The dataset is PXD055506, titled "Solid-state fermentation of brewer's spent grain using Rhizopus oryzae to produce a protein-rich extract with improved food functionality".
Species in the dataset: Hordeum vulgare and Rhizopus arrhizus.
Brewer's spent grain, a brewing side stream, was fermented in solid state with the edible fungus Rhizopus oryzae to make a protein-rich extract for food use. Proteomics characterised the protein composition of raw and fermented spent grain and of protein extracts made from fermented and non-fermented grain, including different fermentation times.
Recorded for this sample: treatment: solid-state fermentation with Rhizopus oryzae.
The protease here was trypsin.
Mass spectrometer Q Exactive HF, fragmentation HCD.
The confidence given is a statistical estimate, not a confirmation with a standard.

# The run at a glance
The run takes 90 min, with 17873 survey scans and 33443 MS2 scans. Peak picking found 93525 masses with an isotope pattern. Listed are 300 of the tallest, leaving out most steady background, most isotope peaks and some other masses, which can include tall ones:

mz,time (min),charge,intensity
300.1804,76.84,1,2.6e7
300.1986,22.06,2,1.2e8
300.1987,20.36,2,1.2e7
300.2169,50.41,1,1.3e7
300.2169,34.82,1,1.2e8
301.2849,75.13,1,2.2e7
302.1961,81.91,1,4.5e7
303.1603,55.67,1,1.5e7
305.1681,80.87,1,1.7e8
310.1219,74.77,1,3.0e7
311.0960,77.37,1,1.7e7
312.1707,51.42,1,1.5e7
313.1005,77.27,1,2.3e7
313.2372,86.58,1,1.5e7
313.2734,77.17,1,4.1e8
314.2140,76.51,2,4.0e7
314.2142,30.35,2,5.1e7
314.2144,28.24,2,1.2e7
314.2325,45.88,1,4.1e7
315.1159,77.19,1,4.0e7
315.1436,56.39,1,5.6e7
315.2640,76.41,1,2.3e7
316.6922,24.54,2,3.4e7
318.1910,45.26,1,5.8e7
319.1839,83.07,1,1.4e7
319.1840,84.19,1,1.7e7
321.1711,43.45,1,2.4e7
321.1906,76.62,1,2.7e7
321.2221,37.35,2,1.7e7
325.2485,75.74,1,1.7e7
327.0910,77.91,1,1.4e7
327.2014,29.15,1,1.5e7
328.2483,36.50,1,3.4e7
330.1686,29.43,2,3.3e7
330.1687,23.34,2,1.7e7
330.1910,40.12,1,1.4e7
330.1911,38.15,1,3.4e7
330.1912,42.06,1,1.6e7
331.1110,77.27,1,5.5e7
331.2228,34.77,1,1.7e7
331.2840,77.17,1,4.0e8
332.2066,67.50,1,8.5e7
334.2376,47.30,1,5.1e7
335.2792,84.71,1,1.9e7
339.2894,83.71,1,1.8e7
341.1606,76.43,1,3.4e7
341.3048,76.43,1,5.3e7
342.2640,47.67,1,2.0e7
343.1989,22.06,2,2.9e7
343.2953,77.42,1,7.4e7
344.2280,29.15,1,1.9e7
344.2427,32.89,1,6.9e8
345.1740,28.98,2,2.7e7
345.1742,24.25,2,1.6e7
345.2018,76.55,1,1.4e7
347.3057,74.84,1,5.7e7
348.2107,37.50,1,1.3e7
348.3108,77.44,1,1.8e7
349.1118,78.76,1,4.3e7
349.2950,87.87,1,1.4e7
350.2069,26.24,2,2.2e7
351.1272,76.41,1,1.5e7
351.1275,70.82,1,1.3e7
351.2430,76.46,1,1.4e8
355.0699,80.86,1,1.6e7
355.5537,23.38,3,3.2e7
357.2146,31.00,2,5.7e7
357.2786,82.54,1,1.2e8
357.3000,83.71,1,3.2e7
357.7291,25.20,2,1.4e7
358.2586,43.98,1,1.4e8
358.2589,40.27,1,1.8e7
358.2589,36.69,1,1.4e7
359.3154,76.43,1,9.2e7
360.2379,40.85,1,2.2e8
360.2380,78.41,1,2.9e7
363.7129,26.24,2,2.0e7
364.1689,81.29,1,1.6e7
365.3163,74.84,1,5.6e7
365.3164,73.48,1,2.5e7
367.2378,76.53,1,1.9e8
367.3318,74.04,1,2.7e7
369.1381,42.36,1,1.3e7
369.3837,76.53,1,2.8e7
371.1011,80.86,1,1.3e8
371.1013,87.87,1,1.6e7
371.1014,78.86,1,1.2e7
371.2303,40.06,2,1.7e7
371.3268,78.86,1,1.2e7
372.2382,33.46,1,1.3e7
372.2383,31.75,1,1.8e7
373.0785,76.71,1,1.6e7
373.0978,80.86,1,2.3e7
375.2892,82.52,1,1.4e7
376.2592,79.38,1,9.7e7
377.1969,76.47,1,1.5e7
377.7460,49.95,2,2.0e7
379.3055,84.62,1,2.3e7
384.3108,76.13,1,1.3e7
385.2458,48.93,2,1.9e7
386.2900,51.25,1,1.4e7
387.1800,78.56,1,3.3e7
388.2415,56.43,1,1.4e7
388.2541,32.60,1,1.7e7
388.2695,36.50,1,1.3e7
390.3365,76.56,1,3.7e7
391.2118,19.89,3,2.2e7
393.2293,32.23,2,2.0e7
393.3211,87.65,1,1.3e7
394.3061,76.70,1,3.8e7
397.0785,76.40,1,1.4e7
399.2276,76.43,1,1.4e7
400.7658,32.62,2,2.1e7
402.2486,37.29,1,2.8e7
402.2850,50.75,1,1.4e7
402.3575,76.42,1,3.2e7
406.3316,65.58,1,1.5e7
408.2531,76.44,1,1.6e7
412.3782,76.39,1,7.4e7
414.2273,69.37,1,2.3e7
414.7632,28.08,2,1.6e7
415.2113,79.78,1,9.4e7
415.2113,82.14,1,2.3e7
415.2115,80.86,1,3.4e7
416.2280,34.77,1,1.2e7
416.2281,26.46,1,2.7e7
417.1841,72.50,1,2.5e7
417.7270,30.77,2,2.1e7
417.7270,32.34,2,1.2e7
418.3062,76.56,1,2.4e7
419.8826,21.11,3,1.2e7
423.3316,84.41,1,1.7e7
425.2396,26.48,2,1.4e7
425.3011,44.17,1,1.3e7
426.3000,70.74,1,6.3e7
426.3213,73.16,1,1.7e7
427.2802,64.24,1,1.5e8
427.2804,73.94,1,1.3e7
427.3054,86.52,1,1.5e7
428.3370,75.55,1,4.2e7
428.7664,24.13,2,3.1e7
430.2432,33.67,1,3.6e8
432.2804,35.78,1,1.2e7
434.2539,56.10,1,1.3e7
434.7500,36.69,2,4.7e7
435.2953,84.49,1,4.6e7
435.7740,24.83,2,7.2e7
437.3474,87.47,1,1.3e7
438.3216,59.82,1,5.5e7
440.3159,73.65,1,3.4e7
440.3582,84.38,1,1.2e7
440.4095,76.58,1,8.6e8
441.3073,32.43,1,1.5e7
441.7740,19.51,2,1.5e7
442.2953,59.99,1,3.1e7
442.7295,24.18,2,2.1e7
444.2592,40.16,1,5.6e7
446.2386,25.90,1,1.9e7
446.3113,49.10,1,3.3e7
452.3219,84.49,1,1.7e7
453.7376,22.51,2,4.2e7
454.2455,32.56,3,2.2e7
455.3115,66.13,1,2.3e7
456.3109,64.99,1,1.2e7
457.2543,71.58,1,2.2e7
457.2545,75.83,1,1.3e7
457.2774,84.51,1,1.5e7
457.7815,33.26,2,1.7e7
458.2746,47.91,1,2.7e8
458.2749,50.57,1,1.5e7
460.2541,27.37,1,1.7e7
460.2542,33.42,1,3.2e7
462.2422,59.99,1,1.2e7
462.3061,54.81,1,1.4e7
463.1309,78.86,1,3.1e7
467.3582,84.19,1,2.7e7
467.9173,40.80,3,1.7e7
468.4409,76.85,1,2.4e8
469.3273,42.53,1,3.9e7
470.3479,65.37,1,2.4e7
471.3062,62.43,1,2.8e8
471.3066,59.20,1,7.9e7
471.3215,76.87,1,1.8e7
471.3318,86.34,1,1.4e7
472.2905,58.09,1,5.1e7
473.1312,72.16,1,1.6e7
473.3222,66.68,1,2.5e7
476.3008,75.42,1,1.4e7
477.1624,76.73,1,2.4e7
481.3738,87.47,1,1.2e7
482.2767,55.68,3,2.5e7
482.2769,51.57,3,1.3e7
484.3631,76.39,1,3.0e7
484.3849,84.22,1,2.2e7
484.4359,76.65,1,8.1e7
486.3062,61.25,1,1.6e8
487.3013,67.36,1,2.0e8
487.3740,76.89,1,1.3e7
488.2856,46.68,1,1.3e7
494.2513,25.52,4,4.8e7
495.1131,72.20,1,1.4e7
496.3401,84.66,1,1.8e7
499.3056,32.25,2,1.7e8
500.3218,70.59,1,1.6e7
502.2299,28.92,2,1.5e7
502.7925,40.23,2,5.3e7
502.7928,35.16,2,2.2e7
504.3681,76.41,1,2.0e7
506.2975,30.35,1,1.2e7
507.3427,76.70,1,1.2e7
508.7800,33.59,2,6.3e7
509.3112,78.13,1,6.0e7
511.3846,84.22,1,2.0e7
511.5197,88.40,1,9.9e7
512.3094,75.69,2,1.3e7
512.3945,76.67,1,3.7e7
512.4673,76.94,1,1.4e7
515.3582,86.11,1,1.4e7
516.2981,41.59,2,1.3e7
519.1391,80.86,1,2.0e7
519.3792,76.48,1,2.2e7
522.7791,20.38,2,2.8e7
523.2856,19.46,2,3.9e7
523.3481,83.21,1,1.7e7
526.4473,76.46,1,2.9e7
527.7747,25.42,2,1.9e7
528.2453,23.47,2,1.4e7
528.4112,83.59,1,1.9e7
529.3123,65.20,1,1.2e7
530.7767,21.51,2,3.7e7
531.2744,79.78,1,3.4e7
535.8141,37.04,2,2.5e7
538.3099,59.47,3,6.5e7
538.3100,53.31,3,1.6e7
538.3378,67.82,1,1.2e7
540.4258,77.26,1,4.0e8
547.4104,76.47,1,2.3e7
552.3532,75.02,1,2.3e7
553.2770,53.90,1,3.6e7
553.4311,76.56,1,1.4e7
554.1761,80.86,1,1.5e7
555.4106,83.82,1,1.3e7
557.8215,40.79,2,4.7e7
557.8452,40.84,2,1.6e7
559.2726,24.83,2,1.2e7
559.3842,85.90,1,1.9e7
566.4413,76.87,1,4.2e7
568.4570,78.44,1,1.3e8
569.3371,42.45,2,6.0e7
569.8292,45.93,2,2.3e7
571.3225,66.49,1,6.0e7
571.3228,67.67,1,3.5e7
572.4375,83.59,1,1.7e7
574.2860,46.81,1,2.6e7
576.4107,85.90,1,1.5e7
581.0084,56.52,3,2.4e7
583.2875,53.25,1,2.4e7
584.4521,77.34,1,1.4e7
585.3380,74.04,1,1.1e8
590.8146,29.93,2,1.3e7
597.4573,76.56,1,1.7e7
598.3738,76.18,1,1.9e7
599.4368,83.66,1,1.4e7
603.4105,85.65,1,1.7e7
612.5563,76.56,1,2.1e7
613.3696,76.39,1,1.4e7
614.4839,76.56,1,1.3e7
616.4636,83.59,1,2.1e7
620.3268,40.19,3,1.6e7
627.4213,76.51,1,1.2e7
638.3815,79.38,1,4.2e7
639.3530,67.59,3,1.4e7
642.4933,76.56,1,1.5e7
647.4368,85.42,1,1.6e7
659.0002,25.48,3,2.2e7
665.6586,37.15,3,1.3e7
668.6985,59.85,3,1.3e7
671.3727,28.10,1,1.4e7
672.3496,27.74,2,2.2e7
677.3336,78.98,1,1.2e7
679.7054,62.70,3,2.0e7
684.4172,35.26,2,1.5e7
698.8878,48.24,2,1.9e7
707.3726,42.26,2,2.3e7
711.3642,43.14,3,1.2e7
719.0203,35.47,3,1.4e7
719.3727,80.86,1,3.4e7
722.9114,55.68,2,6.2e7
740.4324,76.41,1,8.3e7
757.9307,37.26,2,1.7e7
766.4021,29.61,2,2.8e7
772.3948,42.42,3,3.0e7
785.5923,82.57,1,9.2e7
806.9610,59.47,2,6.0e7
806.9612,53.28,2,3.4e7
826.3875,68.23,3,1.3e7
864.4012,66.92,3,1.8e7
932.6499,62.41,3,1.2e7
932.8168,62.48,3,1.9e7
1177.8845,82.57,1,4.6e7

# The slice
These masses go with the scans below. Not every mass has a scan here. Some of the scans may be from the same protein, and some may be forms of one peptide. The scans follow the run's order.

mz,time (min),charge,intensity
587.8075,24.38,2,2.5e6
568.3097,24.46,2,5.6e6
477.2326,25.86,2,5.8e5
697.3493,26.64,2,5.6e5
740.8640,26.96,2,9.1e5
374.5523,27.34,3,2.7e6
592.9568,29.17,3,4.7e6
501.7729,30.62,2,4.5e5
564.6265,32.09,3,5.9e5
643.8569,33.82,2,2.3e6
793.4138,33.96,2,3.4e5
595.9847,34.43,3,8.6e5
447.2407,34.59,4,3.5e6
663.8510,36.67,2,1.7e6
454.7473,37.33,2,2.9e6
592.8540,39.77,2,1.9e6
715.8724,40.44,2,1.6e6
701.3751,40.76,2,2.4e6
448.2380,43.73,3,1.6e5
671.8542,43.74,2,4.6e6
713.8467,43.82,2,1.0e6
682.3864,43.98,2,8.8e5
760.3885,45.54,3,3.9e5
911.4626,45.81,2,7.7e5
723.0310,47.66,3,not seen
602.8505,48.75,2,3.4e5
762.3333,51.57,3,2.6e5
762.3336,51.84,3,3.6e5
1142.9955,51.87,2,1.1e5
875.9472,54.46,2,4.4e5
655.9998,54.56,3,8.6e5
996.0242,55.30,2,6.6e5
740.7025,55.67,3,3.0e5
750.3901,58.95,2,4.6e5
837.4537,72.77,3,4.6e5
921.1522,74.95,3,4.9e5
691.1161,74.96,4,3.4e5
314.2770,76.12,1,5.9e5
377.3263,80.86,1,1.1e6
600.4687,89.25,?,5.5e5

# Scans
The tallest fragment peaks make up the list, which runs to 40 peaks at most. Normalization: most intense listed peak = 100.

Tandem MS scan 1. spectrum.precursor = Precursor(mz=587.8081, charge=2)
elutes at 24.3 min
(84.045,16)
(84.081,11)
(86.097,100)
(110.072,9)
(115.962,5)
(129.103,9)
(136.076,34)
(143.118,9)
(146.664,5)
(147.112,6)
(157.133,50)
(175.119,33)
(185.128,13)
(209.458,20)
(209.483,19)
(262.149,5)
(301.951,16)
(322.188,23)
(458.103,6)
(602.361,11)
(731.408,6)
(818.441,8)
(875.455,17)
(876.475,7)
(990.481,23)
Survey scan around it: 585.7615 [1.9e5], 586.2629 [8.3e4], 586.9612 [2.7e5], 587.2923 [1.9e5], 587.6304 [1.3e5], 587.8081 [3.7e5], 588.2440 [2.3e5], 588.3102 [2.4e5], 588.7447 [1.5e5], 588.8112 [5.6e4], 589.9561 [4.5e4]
Peak labels:
y1 +R: 175.12
y2 +S: 262.15
y5 +VQL: 602.36
y6 +E: 731.41
y7 +S: 818.44
y8 +G: 875.46
y9 +D: 990.48
b2 +AL: 185.13
a2: 157.13
imm. E-H2O: 84.05
imm. L/I: 86.10
Ranking:
  ALDGSEVQLSR (99%)

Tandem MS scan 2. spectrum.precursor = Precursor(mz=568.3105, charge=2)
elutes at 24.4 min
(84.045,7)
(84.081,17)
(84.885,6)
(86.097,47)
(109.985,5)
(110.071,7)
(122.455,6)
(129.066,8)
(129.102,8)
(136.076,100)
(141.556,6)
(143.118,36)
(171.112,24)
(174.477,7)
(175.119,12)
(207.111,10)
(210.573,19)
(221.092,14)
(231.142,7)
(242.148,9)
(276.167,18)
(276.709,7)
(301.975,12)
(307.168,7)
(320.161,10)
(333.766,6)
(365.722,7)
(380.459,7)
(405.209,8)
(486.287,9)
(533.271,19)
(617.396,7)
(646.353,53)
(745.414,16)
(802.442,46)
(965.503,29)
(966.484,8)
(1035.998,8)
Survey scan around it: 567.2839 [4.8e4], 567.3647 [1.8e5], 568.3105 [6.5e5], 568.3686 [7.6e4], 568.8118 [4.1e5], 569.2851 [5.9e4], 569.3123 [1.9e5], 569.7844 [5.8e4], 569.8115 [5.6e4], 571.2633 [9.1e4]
Peak labels:
y1 +R: 175.12
y2 +T: 276.17
y3 +E: 405.21
y4 +Q: 533.27
y5 +I: 646.35
y6 +V: 745.41
y7 +G: 802.44
y8 +Y: 965.50
b2 +VA: 171.11
a2: 143.12
int. YG: 221.09
int. IQ: 242.15
int. YGV: 320.16
imm. E-H2O: 84.05
imm. L/I: 86.10
imm. Y: 136.08
Ranking:
  VAYGVIQETR (99%)

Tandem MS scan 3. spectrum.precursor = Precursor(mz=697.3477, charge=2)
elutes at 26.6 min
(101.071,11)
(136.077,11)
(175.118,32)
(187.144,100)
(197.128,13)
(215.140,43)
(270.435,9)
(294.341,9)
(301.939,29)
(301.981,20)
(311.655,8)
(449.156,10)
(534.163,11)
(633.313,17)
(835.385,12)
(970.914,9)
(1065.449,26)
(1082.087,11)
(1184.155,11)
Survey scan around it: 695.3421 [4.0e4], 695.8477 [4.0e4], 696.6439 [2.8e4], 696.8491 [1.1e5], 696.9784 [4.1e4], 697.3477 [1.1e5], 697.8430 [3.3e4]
Peak labels:
y1 +R: 175.12
y5: 633.31
y7 +SD: 835.39
y9 +TE: 1065.45
b2 +TI: 215.14
b2-H2O: 197.13
a2: 187.14
Ranking:
  TIITESDTEIDR isolated at M+1 (90%)

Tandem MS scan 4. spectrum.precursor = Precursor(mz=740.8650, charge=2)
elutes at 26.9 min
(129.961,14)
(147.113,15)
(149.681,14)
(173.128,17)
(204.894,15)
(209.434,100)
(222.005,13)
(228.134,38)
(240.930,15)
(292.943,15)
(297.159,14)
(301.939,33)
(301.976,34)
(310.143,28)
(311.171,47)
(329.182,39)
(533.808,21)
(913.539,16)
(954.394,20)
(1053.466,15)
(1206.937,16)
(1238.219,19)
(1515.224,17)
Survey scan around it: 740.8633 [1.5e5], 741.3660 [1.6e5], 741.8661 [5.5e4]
Peak labels:
y1 +K: 147.11
y2 +M[Dioxidation]: 310.14
y8: 954.39
y9 +V: 1053.47
b2 +IN: 228.13
b3 +T: 329.18
b3-H2O: 311.17
Ranking:
  INTVVSEAEVEM[Dioxidation]K (90%)

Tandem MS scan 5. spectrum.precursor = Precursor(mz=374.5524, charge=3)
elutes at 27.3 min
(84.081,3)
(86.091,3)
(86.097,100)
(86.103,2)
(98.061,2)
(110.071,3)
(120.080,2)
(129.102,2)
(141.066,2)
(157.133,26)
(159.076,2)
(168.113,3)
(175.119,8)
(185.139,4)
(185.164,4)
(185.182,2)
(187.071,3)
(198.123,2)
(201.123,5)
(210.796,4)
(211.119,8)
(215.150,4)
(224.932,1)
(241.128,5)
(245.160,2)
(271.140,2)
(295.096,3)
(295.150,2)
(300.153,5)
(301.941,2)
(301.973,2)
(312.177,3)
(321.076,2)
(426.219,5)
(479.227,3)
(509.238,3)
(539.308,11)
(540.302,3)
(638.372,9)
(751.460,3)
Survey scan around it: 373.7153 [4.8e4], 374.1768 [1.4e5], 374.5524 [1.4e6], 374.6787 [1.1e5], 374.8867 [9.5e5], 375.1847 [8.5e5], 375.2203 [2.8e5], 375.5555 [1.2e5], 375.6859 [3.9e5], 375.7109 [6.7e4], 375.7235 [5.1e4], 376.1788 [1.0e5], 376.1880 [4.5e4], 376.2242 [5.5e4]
Peak labels:
y1 +R: 175.12
y2 +H: 312.18
y3 +N: 426.22
y4 +I: 539.31
y5 +V: 638.37
y6 +I: 751.46
y2-NH3: 295.15
a2: 157.13
int. AD-CO: 159.08
int. AD: 187.07
int. IAD: 300.15
imm. L/I: 86.10
imm. H: 110.07
Ranking:
  AIADIVINHR (99%)

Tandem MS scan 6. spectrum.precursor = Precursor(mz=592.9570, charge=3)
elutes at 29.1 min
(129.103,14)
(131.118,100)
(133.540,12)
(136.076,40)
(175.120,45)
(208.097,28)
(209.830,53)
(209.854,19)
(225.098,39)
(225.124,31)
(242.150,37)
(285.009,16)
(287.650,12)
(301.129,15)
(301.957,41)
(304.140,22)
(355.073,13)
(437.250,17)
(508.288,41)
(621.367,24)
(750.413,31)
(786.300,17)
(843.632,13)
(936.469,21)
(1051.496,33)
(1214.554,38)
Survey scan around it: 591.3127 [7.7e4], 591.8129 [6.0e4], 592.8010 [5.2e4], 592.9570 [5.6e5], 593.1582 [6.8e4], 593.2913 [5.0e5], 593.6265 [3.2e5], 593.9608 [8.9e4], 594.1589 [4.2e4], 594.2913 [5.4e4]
Peak labels:
y1 +R: 175.12
y3 +YV: 437.25
y4 +A: 508.29
y5 +I: 621.37
y6 +E: 750.41
y8 +AD: 936.47
y9 +D: 1051.50
y10 +Y: 1214.55
b2 +LQ: 242.15
b2-NH3: 225.12
int. SH: 225.10
int. HY: 301.13
imm. Y: 136.08
Ranking:
  LQPSHYDADEIAYVR (99%)

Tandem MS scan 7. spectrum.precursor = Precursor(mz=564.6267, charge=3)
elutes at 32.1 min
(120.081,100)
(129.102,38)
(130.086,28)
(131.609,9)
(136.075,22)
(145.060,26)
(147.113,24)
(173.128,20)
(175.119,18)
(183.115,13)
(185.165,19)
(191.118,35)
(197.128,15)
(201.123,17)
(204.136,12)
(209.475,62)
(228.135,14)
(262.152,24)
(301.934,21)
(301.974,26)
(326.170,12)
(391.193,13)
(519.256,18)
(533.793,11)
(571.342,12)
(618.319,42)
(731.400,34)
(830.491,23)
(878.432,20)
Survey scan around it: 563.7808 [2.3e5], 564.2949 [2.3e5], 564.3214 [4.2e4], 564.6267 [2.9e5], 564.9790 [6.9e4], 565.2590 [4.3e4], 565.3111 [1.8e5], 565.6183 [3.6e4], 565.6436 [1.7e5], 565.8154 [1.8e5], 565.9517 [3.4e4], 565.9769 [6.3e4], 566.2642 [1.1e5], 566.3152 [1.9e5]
Peak labels:
y1 +R: 175.12
y2 +S: 262.15
y3 +E: 391.19
y4 +Q: 519.26
y5 +V: 618.32
y6 +I: 731.40
b2 +SG: 145.06
Ranking:
  SGASSEQITVIVQESR isolated at M+1 (90%)

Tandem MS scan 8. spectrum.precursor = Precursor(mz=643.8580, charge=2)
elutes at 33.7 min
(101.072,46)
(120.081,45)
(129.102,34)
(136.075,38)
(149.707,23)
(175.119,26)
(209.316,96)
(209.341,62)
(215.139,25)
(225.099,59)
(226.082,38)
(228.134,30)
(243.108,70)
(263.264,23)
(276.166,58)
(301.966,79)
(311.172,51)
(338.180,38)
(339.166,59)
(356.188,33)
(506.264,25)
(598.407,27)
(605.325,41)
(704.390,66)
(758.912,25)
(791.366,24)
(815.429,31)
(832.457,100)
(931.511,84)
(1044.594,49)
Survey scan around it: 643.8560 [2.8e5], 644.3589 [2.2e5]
Peak labels:
y1 +R: 175.12
y2 +T: 276.17
y4 +TE: 506.26
y5 +V: 605.33
y6 +V: 704.39
y7 +Q: 832.46
y8 +V: 931.51
y9 +I: 1044.59
b2 +QN: 243.11
b3 +I: 356.19
y7-NH3: 815.43
b2-H2O: 225.10
b2-NH3: 226.08
b3-H2O: 338.18
b3-NH3: 339.17
a1: 101.07
int. NI: 228.13
Ranking:
  QNIVQVVTETR (99%)

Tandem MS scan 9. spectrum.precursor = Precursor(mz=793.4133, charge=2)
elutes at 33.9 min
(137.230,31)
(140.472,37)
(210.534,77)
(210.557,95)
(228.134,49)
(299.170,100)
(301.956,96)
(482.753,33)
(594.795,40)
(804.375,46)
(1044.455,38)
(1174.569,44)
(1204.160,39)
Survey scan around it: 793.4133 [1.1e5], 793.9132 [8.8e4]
Peak labels:
y7: 804.38
y10 +IQE: 1174.57
b2 +IN: 228.13
b3 +A: 299.17
y9-NH3: 1044.46
Ranking:
  INALIQEANSDIER (90%)

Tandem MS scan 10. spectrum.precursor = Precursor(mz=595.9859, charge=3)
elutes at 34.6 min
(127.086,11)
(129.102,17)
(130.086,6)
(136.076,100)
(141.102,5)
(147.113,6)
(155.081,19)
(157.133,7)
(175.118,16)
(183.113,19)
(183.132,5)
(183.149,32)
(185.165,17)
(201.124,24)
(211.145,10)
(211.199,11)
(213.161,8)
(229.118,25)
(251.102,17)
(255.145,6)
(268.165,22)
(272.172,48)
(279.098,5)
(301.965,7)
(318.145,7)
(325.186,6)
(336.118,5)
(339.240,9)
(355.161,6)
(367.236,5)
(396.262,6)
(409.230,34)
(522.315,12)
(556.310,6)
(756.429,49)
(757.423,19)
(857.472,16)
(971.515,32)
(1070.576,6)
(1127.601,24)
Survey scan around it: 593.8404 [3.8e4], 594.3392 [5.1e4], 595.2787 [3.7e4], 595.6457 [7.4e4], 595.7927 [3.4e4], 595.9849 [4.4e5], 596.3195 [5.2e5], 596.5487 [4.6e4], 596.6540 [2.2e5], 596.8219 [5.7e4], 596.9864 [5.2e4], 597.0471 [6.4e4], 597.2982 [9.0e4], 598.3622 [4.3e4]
Peak labels:
y1 +R: 175.12
y2 +P: 272.17
y3 +H: 409.23
y4 +I: 522.32
y6 +PH: 756.43
y7 +T: 857.47
y8 +N: 971.52
y9 +V: 1070.58
y10 +G: 1127.60
b2 +ID: 229.12
y2-NH3: 255.15
a2: 201.12
int. GP-CO: 127.09
int. GP: 155.08
int. PL-CO: 183.15
int. PL: 211.15
int. DY-CO: 251.10
int. GPL: 268.17
int. DY: 279.10
int. YGP: 318.15
int. GPLG: 325.19
int. DYG: 336.12
int. PLGV: 367.24
imm. Y: 136.08
Ranking:
  IDYGPLGVNTPHIHPR (99%)

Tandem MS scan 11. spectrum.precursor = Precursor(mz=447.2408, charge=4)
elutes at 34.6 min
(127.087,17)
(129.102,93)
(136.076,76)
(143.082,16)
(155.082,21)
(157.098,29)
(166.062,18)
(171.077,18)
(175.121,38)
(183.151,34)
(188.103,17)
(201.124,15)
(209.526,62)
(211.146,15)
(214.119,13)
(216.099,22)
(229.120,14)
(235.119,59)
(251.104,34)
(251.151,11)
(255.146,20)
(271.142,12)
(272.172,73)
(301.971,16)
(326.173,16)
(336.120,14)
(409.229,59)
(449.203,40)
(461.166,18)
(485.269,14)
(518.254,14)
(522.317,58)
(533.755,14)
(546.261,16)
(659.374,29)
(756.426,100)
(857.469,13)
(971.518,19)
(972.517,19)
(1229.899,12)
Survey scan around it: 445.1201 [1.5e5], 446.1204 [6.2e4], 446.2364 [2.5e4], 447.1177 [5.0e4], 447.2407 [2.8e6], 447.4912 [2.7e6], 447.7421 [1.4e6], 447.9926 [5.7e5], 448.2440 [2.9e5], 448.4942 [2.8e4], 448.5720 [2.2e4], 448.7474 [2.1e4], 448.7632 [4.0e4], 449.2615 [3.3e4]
The same neutral mass as scan 10, in a different charge state and at about the same time. Shared peaks include that scan's b2, y1, y2, y3, y4, y6, y7 and y8.
Peak labels:
y1 +R: 175.12
y2 +P: 272.17
y3 +H: 409.23
y4 +I: 522.32
y5 +H: 659.37
y6 +P: 756.43
y7 +T: 857.47
y8 +N: 971.52
b2 +ID: 229.12
b4 +YG: 449.20
b5 +P: 546.26
y2-NH3: 255.15
a2: 201.12
int. GP-CO: 127.09
int. GV-CO: 129.10
int. GP: 155.08
int. GV: 157.10
int. PL-CO: 183.15
int. NT-CO: 188.10
int. PL: 211.15
int. VN: 214.12
int. NT: 216.10
int. PH: 235.12
int. HI: 251.15
int. GVN: 271.14
int. DYG: 336.12
imm. Y: 136.08
y8 iso1: 972.52
Ranking:
  IDYGPLGVNTPHIHPR (99%)

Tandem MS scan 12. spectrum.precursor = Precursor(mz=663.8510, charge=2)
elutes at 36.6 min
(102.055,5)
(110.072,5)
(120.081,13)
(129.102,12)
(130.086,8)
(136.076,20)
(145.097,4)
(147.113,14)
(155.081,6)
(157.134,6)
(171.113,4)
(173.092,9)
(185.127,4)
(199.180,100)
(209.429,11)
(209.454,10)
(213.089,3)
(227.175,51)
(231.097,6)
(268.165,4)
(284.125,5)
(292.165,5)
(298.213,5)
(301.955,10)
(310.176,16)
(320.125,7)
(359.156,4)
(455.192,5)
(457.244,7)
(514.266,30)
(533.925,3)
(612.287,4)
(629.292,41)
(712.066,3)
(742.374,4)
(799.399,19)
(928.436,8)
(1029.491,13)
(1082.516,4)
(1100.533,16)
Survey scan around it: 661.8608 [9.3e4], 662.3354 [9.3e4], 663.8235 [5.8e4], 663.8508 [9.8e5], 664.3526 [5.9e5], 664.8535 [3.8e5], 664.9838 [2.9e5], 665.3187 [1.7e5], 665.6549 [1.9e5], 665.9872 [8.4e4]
Peak labels:
y1 +K: 147.11
y2 +Y: 310.18
y3 +F: 457.24
y4 +G: 514.27
y5 +N[Deamidated]: 629.29
y6 +I: 742.37
y7 +G: 799.40
y8 +E: 928.44
y9 +T: 1029.49
y10 +A: 1100.53
b2 +IL: 227.18
b3 +A: 298.21
y1-H2O: 129.10
y1-NH3: 130.09
y2-H2O: 292.17
y10-H2O: 1082.52
a2: 199.18
int. AT-CO: 145.10
int. AT-H2O: 155.08
int. LA-CO: 157.13
int. GI: 171.11
int. AT: 173.09
int. LA: 185.13
int. TE-H2O: 213.09
int. TE: 231.10
int. N[Deamidated]GF: 320.13
int. ATEG: 359.16
imm. E: 102.06
imm. F: 120.08
imm. Y: 136.08
Ranking:
  ILATEGIN[Deamidated]GFYK (99%)

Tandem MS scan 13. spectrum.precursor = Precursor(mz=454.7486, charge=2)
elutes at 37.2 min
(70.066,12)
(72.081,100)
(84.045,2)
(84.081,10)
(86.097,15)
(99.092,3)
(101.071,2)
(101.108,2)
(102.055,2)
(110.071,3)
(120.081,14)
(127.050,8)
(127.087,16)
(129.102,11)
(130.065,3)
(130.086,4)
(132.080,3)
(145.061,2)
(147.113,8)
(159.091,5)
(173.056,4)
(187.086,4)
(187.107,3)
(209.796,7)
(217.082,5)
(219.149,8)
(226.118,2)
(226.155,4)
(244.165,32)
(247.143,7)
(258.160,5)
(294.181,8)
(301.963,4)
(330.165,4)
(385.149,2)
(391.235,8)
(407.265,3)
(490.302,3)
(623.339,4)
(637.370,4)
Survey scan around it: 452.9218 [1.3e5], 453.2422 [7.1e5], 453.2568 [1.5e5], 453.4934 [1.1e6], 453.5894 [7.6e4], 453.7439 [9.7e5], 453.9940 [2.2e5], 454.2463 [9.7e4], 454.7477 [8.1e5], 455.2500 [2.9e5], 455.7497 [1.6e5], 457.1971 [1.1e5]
Peak labels:
y1 +K: 147.11
y2 +P: 244.17
y3 +F: 391.24
y4 +V: 490.30
y5 +F: 637.37
b2 +GD: 173.06
y1-H2O: 129.10
y1-NH3: 130.09
y2-H2O: 226.16
a2: 145.06
int. VF-CO: 219.15
int. VF: 247.14
imm. P: 70.07
imm. V: 72.08
imm. K-NH3: 84.08
imm. K: 101.11
imm. F: 120.08
Ranking:
  GDVFVFPK (99%)

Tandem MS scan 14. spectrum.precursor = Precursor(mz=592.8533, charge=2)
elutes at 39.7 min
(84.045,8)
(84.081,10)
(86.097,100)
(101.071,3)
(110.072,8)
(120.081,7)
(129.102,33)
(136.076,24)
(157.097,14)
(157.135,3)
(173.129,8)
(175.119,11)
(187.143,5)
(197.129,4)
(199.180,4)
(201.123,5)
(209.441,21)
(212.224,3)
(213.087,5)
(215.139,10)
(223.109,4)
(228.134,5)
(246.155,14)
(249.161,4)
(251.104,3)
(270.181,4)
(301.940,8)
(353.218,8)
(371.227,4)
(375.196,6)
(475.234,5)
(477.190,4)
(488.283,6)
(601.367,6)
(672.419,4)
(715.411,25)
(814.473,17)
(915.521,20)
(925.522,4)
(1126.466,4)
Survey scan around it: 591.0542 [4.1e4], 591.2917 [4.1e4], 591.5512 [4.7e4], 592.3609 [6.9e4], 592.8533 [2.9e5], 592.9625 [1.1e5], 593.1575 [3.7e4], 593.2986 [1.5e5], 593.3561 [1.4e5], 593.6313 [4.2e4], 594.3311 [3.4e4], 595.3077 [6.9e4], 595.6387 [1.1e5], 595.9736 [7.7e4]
Peak labels:
y1 +R: 175.12
y2 +A: 246.16
y3 +E: 375.20
y4 +I: 488.28
y5 +L: 601.37
y6 +N: 715.41
y7 +V: 814.47
y8 +T: 915.52
b2 +GV: 157.10
b3 +L: 270.18
b4 +T: 371.23
b4-H2O: 353.22
a2: 129.10
int. TV-CO: 173.13
int. LT-CO: 187.14
int. LT-H2O: 197.13
int. TV: 201.12
int. LT: 215.14
int. NL: 228.13
imm. E-H2O: 84.05
imm. L/I: 86.10
Ranking:
  GVLTVNLIEAR (99%)

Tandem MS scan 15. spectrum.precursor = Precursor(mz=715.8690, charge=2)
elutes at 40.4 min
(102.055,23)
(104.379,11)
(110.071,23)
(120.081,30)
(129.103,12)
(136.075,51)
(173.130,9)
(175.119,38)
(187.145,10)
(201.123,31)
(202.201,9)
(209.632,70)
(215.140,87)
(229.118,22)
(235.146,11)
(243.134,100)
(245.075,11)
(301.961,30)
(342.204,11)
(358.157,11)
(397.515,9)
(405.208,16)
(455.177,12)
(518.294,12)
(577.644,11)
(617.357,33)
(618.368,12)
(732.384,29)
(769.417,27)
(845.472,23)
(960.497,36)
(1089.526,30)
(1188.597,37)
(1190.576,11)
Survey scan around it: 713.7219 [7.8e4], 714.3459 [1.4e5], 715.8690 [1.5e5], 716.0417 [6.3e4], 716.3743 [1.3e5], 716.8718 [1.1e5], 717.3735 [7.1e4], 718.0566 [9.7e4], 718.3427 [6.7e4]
Peak labels:
y1 +R: 175.12
y3 +TE: 405.21
y4 +I: 518.29
y5 +V: 617.36
y6 +D: 732.38
y7 +I: 845.47
y8 +D: 960.50
y9 +E: 1089.53
y10 +V: 1188.60
b2 +IE: 243.13
b3 +V: 342.20
a2: 215.14
int. EV-CO: 201.12
int. EV: 229.12
int. ED: 245.08
int. EVE: 358.16
imm. E: 102.06
Ranking:
  IEVEDIDVITER (90%)

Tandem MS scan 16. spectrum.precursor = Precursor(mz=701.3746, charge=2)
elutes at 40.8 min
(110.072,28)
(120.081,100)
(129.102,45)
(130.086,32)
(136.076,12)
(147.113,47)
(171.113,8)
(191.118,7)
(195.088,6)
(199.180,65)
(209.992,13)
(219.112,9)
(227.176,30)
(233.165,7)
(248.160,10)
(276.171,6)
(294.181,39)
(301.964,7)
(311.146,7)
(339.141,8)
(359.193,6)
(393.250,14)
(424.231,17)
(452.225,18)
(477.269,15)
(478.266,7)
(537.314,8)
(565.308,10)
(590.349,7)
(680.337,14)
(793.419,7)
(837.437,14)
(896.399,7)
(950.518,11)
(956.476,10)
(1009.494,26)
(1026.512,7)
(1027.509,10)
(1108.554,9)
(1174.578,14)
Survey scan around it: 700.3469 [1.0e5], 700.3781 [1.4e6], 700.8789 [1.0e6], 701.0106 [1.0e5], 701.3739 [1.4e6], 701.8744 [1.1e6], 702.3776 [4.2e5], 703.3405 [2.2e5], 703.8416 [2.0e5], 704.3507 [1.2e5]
Peak labels:
y1 +K: 147.11
y2 +F: 294.18
y3 +V: 393.25
y7: 837.44
y8 +L: 950.52
b2 +IG: 171.11
b5 +SGH: 452.23
b6 +L: 565.31
b7 +D: 680.34
b8 +L: 793.42
b10 +TD: 1009.49
b11 +V: 1108.55
y1-H2O: 129.10
y1-NH3: 130.09
y2-H2O: 276.17
a5: 424.23
a6: 537.31
int. GH: 195.09
int. GSGH: 339.14
imm. H: 110.07
imm. F: 120.08
Ranking:
  IGSGHLDLTDVFK (99%)

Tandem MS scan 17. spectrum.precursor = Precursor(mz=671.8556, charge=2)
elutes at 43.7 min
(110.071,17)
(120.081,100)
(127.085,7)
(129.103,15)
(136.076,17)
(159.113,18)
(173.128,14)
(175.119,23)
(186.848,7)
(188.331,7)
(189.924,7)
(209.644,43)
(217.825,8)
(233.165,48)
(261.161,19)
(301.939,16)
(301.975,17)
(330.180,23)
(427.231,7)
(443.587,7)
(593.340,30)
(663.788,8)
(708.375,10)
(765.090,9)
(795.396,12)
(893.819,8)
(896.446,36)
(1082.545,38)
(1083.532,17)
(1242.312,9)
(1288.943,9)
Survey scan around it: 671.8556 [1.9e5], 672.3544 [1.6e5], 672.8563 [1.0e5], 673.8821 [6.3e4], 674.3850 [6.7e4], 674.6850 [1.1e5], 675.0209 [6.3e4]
Peak labels:
y1 +R: 175.12
y5: 593.34
y6 +D: 708.38
y7 +S: 795.40
y8 +T: 896.45
y10 +SV: 1082.55
b2 +LF: 261.16
b3-H2O: 330.18
a2: 233.17
imm. F: 120.08
Ranking:
  LFSVTSDSFALR (99%)

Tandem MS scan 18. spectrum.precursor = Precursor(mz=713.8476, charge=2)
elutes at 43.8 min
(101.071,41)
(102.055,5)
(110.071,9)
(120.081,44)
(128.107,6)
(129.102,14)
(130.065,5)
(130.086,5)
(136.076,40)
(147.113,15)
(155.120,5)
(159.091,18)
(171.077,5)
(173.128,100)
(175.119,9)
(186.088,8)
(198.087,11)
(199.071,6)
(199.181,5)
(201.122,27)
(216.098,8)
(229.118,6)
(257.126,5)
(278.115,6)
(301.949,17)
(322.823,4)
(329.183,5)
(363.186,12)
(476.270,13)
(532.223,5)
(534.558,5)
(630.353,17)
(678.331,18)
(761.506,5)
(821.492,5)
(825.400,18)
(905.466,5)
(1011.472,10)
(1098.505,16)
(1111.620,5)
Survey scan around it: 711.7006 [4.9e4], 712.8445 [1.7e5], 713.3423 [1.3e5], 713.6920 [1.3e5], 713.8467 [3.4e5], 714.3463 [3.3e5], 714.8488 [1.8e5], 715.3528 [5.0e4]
Peak labels:
y1 +K: 147.11
y3 +SE: 363.19
y4 +L: 476.27
y6 +SD: 678.33
y7 +F: 825.40
y8 +W: 1011.47
y9 +S: 1098.51
b2 +TV: 201.12
b3 +Q: 329.18
y1-H2O: 129.10
y1-NH3: 130.09
a2: 173.13
int. QS-H2O: 198.09
int. QS: 216.10
int. DL: 229.12
imm. Q: 101.07
imm. E: 102.06
imm. F: 120.08
imm. W: 159.09
Ranking:
  TVQSWFSDLSEK (99%)

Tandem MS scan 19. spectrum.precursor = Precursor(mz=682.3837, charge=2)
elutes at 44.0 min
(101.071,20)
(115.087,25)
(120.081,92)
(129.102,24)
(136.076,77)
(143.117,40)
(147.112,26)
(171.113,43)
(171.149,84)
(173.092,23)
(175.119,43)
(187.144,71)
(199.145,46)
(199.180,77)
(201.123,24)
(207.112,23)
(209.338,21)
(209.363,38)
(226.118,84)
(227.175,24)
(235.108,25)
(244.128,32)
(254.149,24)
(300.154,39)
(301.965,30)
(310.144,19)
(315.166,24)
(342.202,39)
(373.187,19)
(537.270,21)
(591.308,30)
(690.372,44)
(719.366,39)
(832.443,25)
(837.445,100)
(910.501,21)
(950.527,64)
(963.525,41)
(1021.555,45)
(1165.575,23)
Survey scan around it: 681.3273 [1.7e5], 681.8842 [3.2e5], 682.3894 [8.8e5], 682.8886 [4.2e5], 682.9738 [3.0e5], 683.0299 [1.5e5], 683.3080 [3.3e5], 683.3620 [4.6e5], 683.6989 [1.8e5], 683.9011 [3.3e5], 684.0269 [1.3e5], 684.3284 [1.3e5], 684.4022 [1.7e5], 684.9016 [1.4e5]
Peak labels:
y1 +R: 175.12
y5: 591.31
y6 +V: 690.37
y7 +F: 837.45
y8 +L: 950.53
y9 +A: 1021.56
b2 +VA: 171.11
y3-H2O: 373.19
b3-H2O: 254.15
a2: 143.12
int. ATA-H2O: 226.12
int. ATA: 244.13
int. ATAA: 315.17
imm. F: 120.08
Ranking:
  VATAALFVSLSER (99%)

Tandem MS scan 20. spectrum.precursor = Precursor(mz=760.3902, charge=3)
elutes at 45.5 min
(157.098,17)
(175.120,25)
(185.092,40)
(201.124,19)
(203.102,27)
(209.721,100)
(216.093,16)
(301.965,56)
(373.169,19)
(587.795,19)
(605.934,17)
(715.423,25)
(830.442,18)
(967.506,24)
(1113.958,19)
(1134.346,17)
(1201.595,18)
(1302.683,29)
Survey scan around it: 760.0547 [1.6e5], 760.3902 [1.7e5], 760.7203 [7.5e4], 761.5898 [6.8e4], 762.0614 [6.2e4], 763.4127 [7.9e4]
Peak labels:
y1 +R: 175.12
y6: 715.42
y7 +D: 830.44
y8 +H: 967.51
y10 +SF: 1201.60
y11 +T: 1302.68
b2 +TT: 203.10
b2-H2O: 185.09
b4-H2O: 373.17
Ranking:
  TTTSVIGTSQTSFHDALAWVR isolated at M+1 (90%)

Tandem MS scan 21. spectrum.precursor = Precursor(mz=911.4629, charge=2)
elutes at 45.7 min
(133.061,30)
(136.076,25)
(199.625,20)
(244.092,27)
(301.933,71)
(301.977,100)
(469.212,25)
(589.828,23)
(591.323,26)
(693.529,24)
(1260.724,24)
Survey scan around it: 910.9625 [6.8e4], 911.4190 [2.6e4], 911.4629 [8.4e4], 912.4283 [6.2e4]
Peak labels:
y5: 591.32
y11: 1260.72
b2 +DQ: 244.09
Ranking:
  DQDTTEIIQSVTTIEK isolated at M+1 (60%)

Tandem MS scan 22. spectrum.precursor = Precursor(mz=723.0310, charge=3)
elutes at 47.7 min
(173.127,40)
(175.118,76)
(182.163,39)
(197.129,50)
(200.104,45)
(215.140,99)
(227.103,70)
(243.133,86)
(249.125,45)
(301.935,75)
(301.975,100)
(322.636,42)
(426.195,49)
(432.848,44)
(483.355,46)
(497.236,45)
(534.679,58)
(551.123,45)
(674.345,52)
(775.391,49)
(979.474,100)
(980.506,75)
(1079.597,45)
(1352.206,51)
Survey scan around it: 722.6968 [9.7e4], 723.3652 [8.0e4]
Peak labels:
y1 +R: 175.12
y5: 674.35
y6 +T: 775.39
y8 +GF: 979.47
b2 +EL: 243.13
a2: 215.14
int. PEAQ: 426.20
int. PEAQA: 497.24
Ranking:
  ELFPEAQATSIGFTQEELR isolated at M+1 (90%)

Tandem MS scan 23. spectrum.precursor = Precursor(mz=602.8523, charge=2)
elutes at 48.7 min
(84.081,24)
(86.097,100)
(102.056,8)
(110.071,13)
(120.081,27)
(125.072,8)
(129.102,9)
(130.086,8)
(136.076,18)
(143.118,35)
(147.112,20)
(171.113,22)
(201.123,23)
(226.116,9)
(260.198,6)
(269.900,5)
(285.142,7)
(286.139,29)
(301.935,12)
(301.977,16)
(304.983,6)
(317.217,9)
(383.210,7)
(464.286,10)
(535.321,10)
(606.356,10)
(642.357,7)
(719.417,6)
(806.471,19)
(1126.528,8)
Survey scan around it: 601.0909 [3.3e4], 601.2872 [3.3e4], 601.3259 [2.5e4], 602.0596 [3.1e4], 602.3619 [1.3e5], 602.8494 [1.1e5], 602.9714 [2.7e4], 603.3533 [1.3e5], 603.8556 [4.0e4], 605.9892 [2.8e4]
Peak labels:
y1 +K: 147.11
y2 +L: 260.20
y3 +G: 317.22
y4 +F: 464.29
y5 +A: 535.32
y6 +A: 606.36
y8 +SL: 806.47
b2 +VA: 171.11
b3 +D: 286.14
y1-H2O: 129.10
y1-NH3: 130.09
a2: 143.12
int. IS: 201.12
imm. K-NH3: 84.08
imm. L/I: 86.10
imm. F: 120.08
Ranking:
  VADISLAAFGLK (99%)

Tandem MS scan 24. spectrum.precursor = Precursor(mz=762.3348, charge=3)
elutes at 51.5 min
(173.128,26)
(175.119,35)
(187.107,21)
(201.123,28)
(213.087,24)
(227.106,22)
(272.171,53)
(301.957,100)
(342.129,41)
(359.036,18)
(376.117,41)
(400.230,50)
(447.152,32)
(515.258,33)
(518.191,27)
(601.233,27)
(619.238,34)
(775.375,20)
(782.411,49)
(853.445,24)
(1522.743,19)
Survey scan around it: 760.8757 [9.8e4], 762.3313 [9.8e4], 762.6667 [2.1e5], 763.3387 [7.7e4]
Peak labels:
y1 +R: 175.12
y2 +P: 272.17
y3 +Q: 400.23
y4 +D: 515.26
y6 +M[Oxidation]L: 775.38
b2 +DP: 213.09
b3 +M[Dioxidation]: 376.12
b4 +A: 447.15
b5 +A: 518.19
b6 +T: 619.24
y7-CH4SO: 782.41
b6-H2O: 601.23
int. PED: 342.13
Ranking:
  DPM[Dioxidation]AATPEDFFNAAM[Oxidation]LDQPR (90%)

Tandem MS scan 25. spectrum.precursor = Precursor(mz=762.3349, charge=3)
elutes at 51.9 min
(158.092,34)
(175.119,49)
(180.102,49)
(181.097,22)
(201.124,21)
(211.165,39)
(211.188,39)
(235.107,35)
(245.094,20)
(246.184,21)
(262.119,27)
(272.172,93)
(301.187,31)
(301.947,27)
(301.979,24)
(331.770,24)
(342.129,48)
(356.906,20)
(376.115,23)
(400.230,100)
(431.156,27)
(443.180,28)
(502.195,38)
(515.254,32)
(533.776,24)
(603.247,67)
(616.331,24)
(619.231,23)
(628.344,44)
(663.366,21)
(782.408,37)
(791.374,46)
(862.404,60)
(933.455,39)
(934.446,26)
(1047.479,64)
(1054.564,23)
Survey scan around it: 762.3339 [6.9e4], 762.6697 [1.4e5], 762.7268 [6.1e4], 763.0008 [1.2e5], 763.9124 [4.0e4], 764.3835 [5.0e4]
The same precursor as scan 24 and at about the same time. A modification may sit on another residue here, which would move the fragments between the two sites. The peaks in common include that scan's y1, y2, y3 and y4.
Peak labels:
y1 +R: 175.12
y2 +P: 272.17
y3 +Q: 400.23
y4 +D: 515.25
y5 +L: 628.34
y6 +M[Dioxidation]: 791.37
y7 +A: 862.40
y8 +A: 933.46
y9 +N: 1047.48
b4: 431.16
b5 +A: 502.20
b6 +T: 603.25
y1-NH3: 158.09
int. PM[Oxidation]: 245.09
int. FN: 262.12
int. PED: 342.13
int. TPED: 443.18
Ranking:
  DPM[Oxidation]AATPEDFFNAAM[Dioxidation]LDQPR (90%)

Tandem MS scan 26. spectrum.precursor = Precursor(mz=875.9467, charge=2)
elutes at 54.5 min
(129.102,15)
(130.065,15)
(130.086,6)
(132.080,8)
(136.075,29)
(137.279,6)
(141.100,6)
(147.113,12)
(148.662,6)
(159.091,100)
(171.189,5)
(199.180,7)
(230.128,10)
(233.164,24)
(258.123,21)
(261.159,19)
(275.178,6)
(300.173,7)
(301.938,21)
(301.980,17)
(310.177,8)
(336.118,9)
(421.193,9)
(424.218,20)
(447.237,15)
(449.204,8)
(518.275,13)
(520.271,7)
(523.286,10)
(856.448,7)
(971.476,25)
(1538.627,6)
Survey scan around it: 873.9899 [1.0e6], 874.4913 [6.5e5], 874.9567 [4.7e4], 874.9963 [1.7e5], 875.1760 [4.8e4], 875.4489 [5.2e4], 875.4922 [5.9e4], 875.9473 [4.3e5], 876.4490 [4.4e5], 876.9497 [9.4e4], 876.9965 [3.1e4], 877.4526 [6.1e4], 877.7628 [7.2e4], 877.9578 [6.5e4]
Peak labels:
y1 +K: 147.11
y2 +Y: 310.18
y3 +N: 424.22
y4 +V: 523.29
y7 +GYL: 856.45
y8 +N[Deamidated]: 971.48
b2 +FL: 261.16
b3 +W: 447.24
b4 +A: 518.28
y1-H2O: 129.10
y1-NH3: 130.09
a2: 233.16
int. WA-CO: 230.13
int. WA: 258.12
int. N[Deamidated]GY: 336.12
int. AYVN[Deamidated]: 449.20
imm. Y: 136.08
imm. W: 159.09
Ranking:
  FLWAYVN[Deamidated]GYLVNYK (90%)

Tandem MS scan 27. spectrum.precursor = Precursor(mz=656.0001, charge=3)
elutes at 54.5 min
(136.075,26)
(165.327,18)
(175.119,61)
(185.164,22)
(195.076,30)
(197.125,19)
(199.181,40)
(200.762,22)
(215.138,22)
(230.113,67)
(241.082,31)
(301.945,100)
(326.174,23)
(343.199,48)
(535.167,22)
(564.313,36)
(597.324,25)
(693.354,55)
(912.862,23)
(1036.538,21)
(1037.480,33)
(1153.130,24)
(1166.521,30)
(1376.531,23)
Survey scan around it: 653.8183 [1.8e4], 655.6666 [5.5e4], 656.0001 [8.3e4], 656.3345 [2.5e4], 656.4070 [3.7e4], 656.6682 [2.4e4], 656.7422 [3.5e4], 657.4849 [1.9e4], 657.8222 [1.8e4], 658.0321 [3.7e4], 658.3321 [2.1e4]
Peak labels:
y1 +R: 175.12
y4 +ELF: 564.31
y5 +E: 693.35
y8 +ESQ: 1037.48
y9 +E: 1166.52
b2 +TQ: 230.11
b3 +L: 343.20
b3-NH3: 326.17
int. TI: 215.14
Ranking:
  TQLIETIEESQEELFR isolated at M+1 (90%)

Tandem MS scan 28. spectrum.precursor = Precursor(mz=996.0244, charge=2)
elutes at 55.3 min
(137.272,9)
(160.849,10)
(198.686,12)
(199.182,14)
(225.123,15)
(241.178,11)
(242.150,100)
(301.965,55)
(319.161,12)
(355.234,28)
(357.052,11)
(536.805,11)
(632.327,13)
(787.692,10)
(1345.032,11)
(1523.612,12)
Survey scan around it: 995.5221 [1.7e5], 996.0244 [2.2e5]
Peak labels:
y3 +DGK: 319.16
y6 +AEI: 632.33
b2 +LQ: 242.15
b3 +I: 355.23
b2-NH3: 225.12
Ranking:
  LQIIEADADLYLAEIDGK isolated at M+1 (60%)

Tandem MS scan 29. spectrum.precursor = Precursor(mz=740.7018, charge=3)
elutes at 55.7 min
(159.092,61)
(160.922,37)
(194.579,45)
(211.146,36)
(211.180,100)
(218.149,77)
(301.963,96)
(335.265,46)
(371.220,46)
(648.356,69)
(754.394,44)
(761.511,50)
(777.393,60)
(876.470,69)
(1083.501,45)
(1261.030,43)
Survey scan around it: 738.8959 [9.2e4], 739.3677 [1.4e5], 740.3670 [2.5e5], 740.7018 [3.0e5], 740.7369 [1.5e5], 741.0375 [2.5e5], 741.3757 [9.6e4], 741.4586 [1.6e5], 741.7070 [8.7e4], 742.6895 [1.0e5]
Peak labels:
y2 +AK: 218.15
y6: 648.36
y7 +E: 777.39
y8 +V: 876.47
y13++: 754.39
b9: 1083.50
imm. W: 159.09
Ranking:
  TTVHSWLEELM[Oxidation]VETSEIAK isolated at M+1 (90%)

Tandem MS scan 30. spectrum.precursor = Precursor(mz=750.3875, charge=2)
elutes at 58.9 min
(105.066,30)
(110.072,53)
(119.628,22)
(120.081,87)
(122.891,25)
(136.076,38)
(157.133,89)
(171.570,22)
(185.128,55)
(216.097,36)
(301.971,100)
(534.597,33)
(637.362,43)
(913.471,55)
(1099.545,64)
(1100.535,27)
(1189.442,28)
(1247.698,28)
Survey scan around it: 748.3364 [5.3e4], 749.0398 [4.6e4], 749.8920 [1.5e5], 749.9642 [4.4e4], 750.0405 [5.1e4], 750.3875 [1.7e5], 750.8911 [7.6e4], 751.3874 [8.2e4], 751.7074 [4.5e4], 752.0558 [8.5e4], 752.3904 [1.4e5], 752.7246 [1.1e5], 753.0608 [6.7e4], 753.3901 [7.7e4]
Peak labels:
y5: 637.36
y7 +FE: 913.47
y8 +W: 1099.55
b2 +AI: 185.13
a2: 157.13
int. SQ: 216.10
imm. F: 120.08
Ranking:
  AISQWFELFTTR isolated at M+1 (85%)

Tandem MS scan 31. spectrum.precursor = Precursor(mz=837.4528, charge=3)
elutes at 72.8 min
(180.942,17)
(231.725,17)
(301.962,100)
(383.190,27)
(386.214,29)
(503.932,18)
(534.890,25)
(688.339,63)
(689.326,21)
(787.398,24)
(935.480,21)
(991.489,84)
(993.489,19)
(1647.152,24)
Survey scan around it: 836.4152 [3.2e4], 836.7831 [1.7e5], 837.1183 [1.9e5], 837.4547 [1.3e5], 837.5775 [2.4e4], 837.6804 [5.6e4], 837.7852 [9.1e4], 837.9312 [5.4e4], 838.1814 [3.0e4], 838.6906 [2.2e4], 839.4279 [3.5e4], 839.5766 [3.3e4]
Peak labels:
y3 +PNR: 386.21
y6 +TSN: 688.34
y7 +V: 787.40
y9 +GF: 991.49
Ranking:
  ATELLTVLEGTLYLGFVTSNPNR isolated at M+2 (60%)

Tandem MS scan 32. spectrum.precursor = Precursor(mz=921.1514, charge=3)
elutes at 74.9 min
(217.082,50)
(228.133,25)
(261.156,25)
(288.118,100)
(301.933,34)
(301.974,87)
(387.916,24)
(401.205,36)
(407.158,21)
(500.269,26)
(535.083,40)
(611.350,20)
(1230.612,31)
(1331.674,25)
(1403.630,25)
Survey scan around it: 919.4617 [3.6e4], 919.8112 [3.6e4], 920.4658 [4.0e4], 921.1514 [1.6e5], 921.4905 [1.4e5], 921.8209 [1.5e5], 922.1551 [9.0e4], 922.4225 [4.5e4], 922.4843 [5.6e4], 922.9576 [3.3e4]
Peak labels:
y2 +NK: 261.16
b2 +SE: 217.08
b3 +A: 288.12
b4 +L: 401.21
b5 +V: 500.27
b12: 1331.67
int. QV: 228.13
int. YDQ: 407.16
Ranking:
  SEALVVVYDQVQVTVQDWLTNLNK (90%)

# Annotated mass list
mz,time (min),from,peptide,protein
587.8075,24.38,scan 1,ALDGSEVQLSR,Ricin B lectin domain-containing protein (A0A9P7CDP2)
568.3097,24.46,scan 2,VAYGVIQETR,Ricin B lectin domain-containing protein (A0A9P7CDP2)
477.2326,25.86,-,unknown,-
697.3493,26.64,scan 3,TIITESDTEIDR isolated at M+1,Ricin B lectin domain-containing protein (A0A9P7CDP2)
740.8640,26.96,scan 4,INTVVSEAEVEM[Dioxidation]K,Ricin B lectin domain-containing protein (A0A9P7CDP2)
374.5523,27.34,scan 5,AIADIVINHR,AMY1.2 (or a close relative)
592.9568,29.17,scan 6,LQPSHYDADEIAYVR,Cupin type-1 domain-containing protein (A0A8I7BA12)
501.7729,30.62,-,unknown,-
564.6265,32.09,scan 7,SGASSEQITVIVQESR isolated at M+1,a variant or close relative of Ricin B lectin domain-containing protein (A0A9P7CDP2)
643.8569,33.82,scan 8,QNIVQVVTETR,Ricin B lectin domain-containing protein (A0A9P7CDP2)
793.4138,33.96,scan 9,INALIQEANSDIER,Ricin B lectin domain-containing protein (A0A9P7CDP2)
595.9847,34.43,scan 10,IDYGPLGVNTPHIHPR,Germin-like protein (A0A8I6YKJ4)
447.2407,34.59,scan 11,IDYGPLGVNTPHIHPR,Germin-like protein (A0A8I6YKJ4)
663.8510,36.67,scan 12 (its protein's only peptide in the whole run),ILATEGIN[Deamidated]GFYK,Essential protein Yae1 N-terminal domain-containing protein (A0A9P6Y9B8) (rests on one peptide)
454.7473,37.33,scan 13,GDVFVFPK,Germin-like protein (A0A8I6YKJ4)
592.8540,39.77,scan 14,GVLTVNLIEAR,C2 domain-containing protein (A0A9P6YMV4)
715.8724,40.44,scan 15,IEVEDIDVITER,Ricin B lectin domain-containing protein (A0A9P7CDP2)
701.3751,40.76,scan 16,IGSGHLDLTDVFK,a variant or close relative of C2 domain-containing protein (A0A9P6YMV4)
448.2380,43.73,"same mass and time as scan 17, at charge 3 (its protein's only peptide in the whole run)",LFSVTSDSFALR,Transmembrane protein (A0A9P6YAD2) (rests on one peptide)
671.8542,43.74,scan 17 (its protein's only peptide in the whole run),LFSVTSDSFALR,Transmembrane protein (A0A9P6YAD2) (rests on one peptide)
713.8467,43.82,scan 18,TVQSWFSDLSEK,Ricin B lectin domain-containing protein (A0A9P7CDP2)
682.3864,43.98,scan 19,VATAALFVSLSER,Ricin B lectin domain-containing protein (A0A9P7CDP2)
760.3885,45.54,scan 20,TTTSVIGTSQTSFHDALAWVR isolated at M+1,Ricin B lectin domain-containing protein (A0A9P7CDP2)
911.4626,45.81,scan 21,DQDTTEIIQSVTTIEK isolated at M+1 (uncertain),"Ricin B lectin domain-containing protein (A0A9P7CDP2), if the peptide is right"
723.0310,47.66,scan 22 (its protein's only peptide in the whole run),ELFPEAQATSIGFTQEELR isolated at M+1,Heme peroxidase (A0A9P6YKU7) (rests on one peptide)
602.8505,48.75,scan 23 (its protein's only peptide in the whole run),VADISLAAFGLK,Adenosylhomocysteinase (A0A9P6XH36) (rests on one peptide)
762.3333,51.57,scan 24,DPM[Dioxidation]AATPEDFFNAAM[Oxidation]LDQPR,Germin-like protein (A0A8I6YKJ4)
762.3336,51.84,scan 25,DPM[Oxidation]AATPEDFFNAAM[Dioxidation]LDQPR,Germin-like protein (A0A8I6YKJ4)
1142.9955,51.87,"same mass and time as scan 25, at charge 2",DPM[Oxidation]AATPEDFFNAAM[Dioxidation]LDQPR,Germin-like protein (A0A8I6YKJ4)
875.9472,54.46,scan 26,FLWAYVN[Deamidated]GYLVNYK,Ricin B lectin domain-containing protein (A0A9P7CDP2)
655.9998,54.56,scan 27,TQLIETIEESQEELFR isolated at M+1,Ricin B lectin domain-containing protein (A0A9P7CDP2)
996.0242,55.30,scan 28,LQIIEADADLYLAEIDGK isolated at M+1 (uncertain),"AMY1.2 (or a close relative), if the peptide is right"
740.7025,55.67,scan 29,TTVHSWLEELM[Oxidation]VETSEIAK isolated at M+1,Ricin B lectin domain-containing protein (A0A9P7CDP2)
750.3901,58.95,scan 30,AISQWFELFTTR isolated at M+1,Ricin B lectin domain-containing protein (A0A9P7CDP2)
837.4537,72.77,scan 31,ATELLTVLEGTLYLGFVTSNPNR isolated at M+2 (uncertain),"Germin-like protein (A0A8I6YKJ4), if the peptide is right"
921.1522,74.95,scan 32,SEALVVVYDQVQVTVQDWLTNLNK,Ricin B lectin domain-containing protein (A0A9P7CDP2)
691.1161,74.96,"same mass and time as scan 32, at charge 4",SEALVVVYDQVQVTVQDWLTNLNK,Ricin B lectin domain-containing protein (A0A9P7CDP2)
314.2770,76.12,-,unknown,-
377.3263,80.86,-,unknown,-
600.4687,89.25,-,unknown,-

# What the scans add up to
- Scans 1, 2, 3, 4, 7, 8, 9, 15, 18, 19, 20, 26, 27, 29, 30 and 32: 16 peptides of Ricin B lectin domain-containing protein (G6F51_003906, A0A9P7CDP2, Rhizopus oryzae) or of its close relatives. Scan 21 may belong here too.
- Scans 10, 11, 13, 24 and 25: 3 peptides of Germin-like protein (LOC123408460, A0A8I6YKJ4, Hordeum vulgare). These scans cover residues 59-78, 110-125 and 157-164 of its 235 residues. Scan 31 may belong here too.
- Scans 14 and 16: 2 peptides of C2 domain-containing protein (G6F51_001056, A0A9P6YMV4, Rhizopus oryzae) or of its close relatives.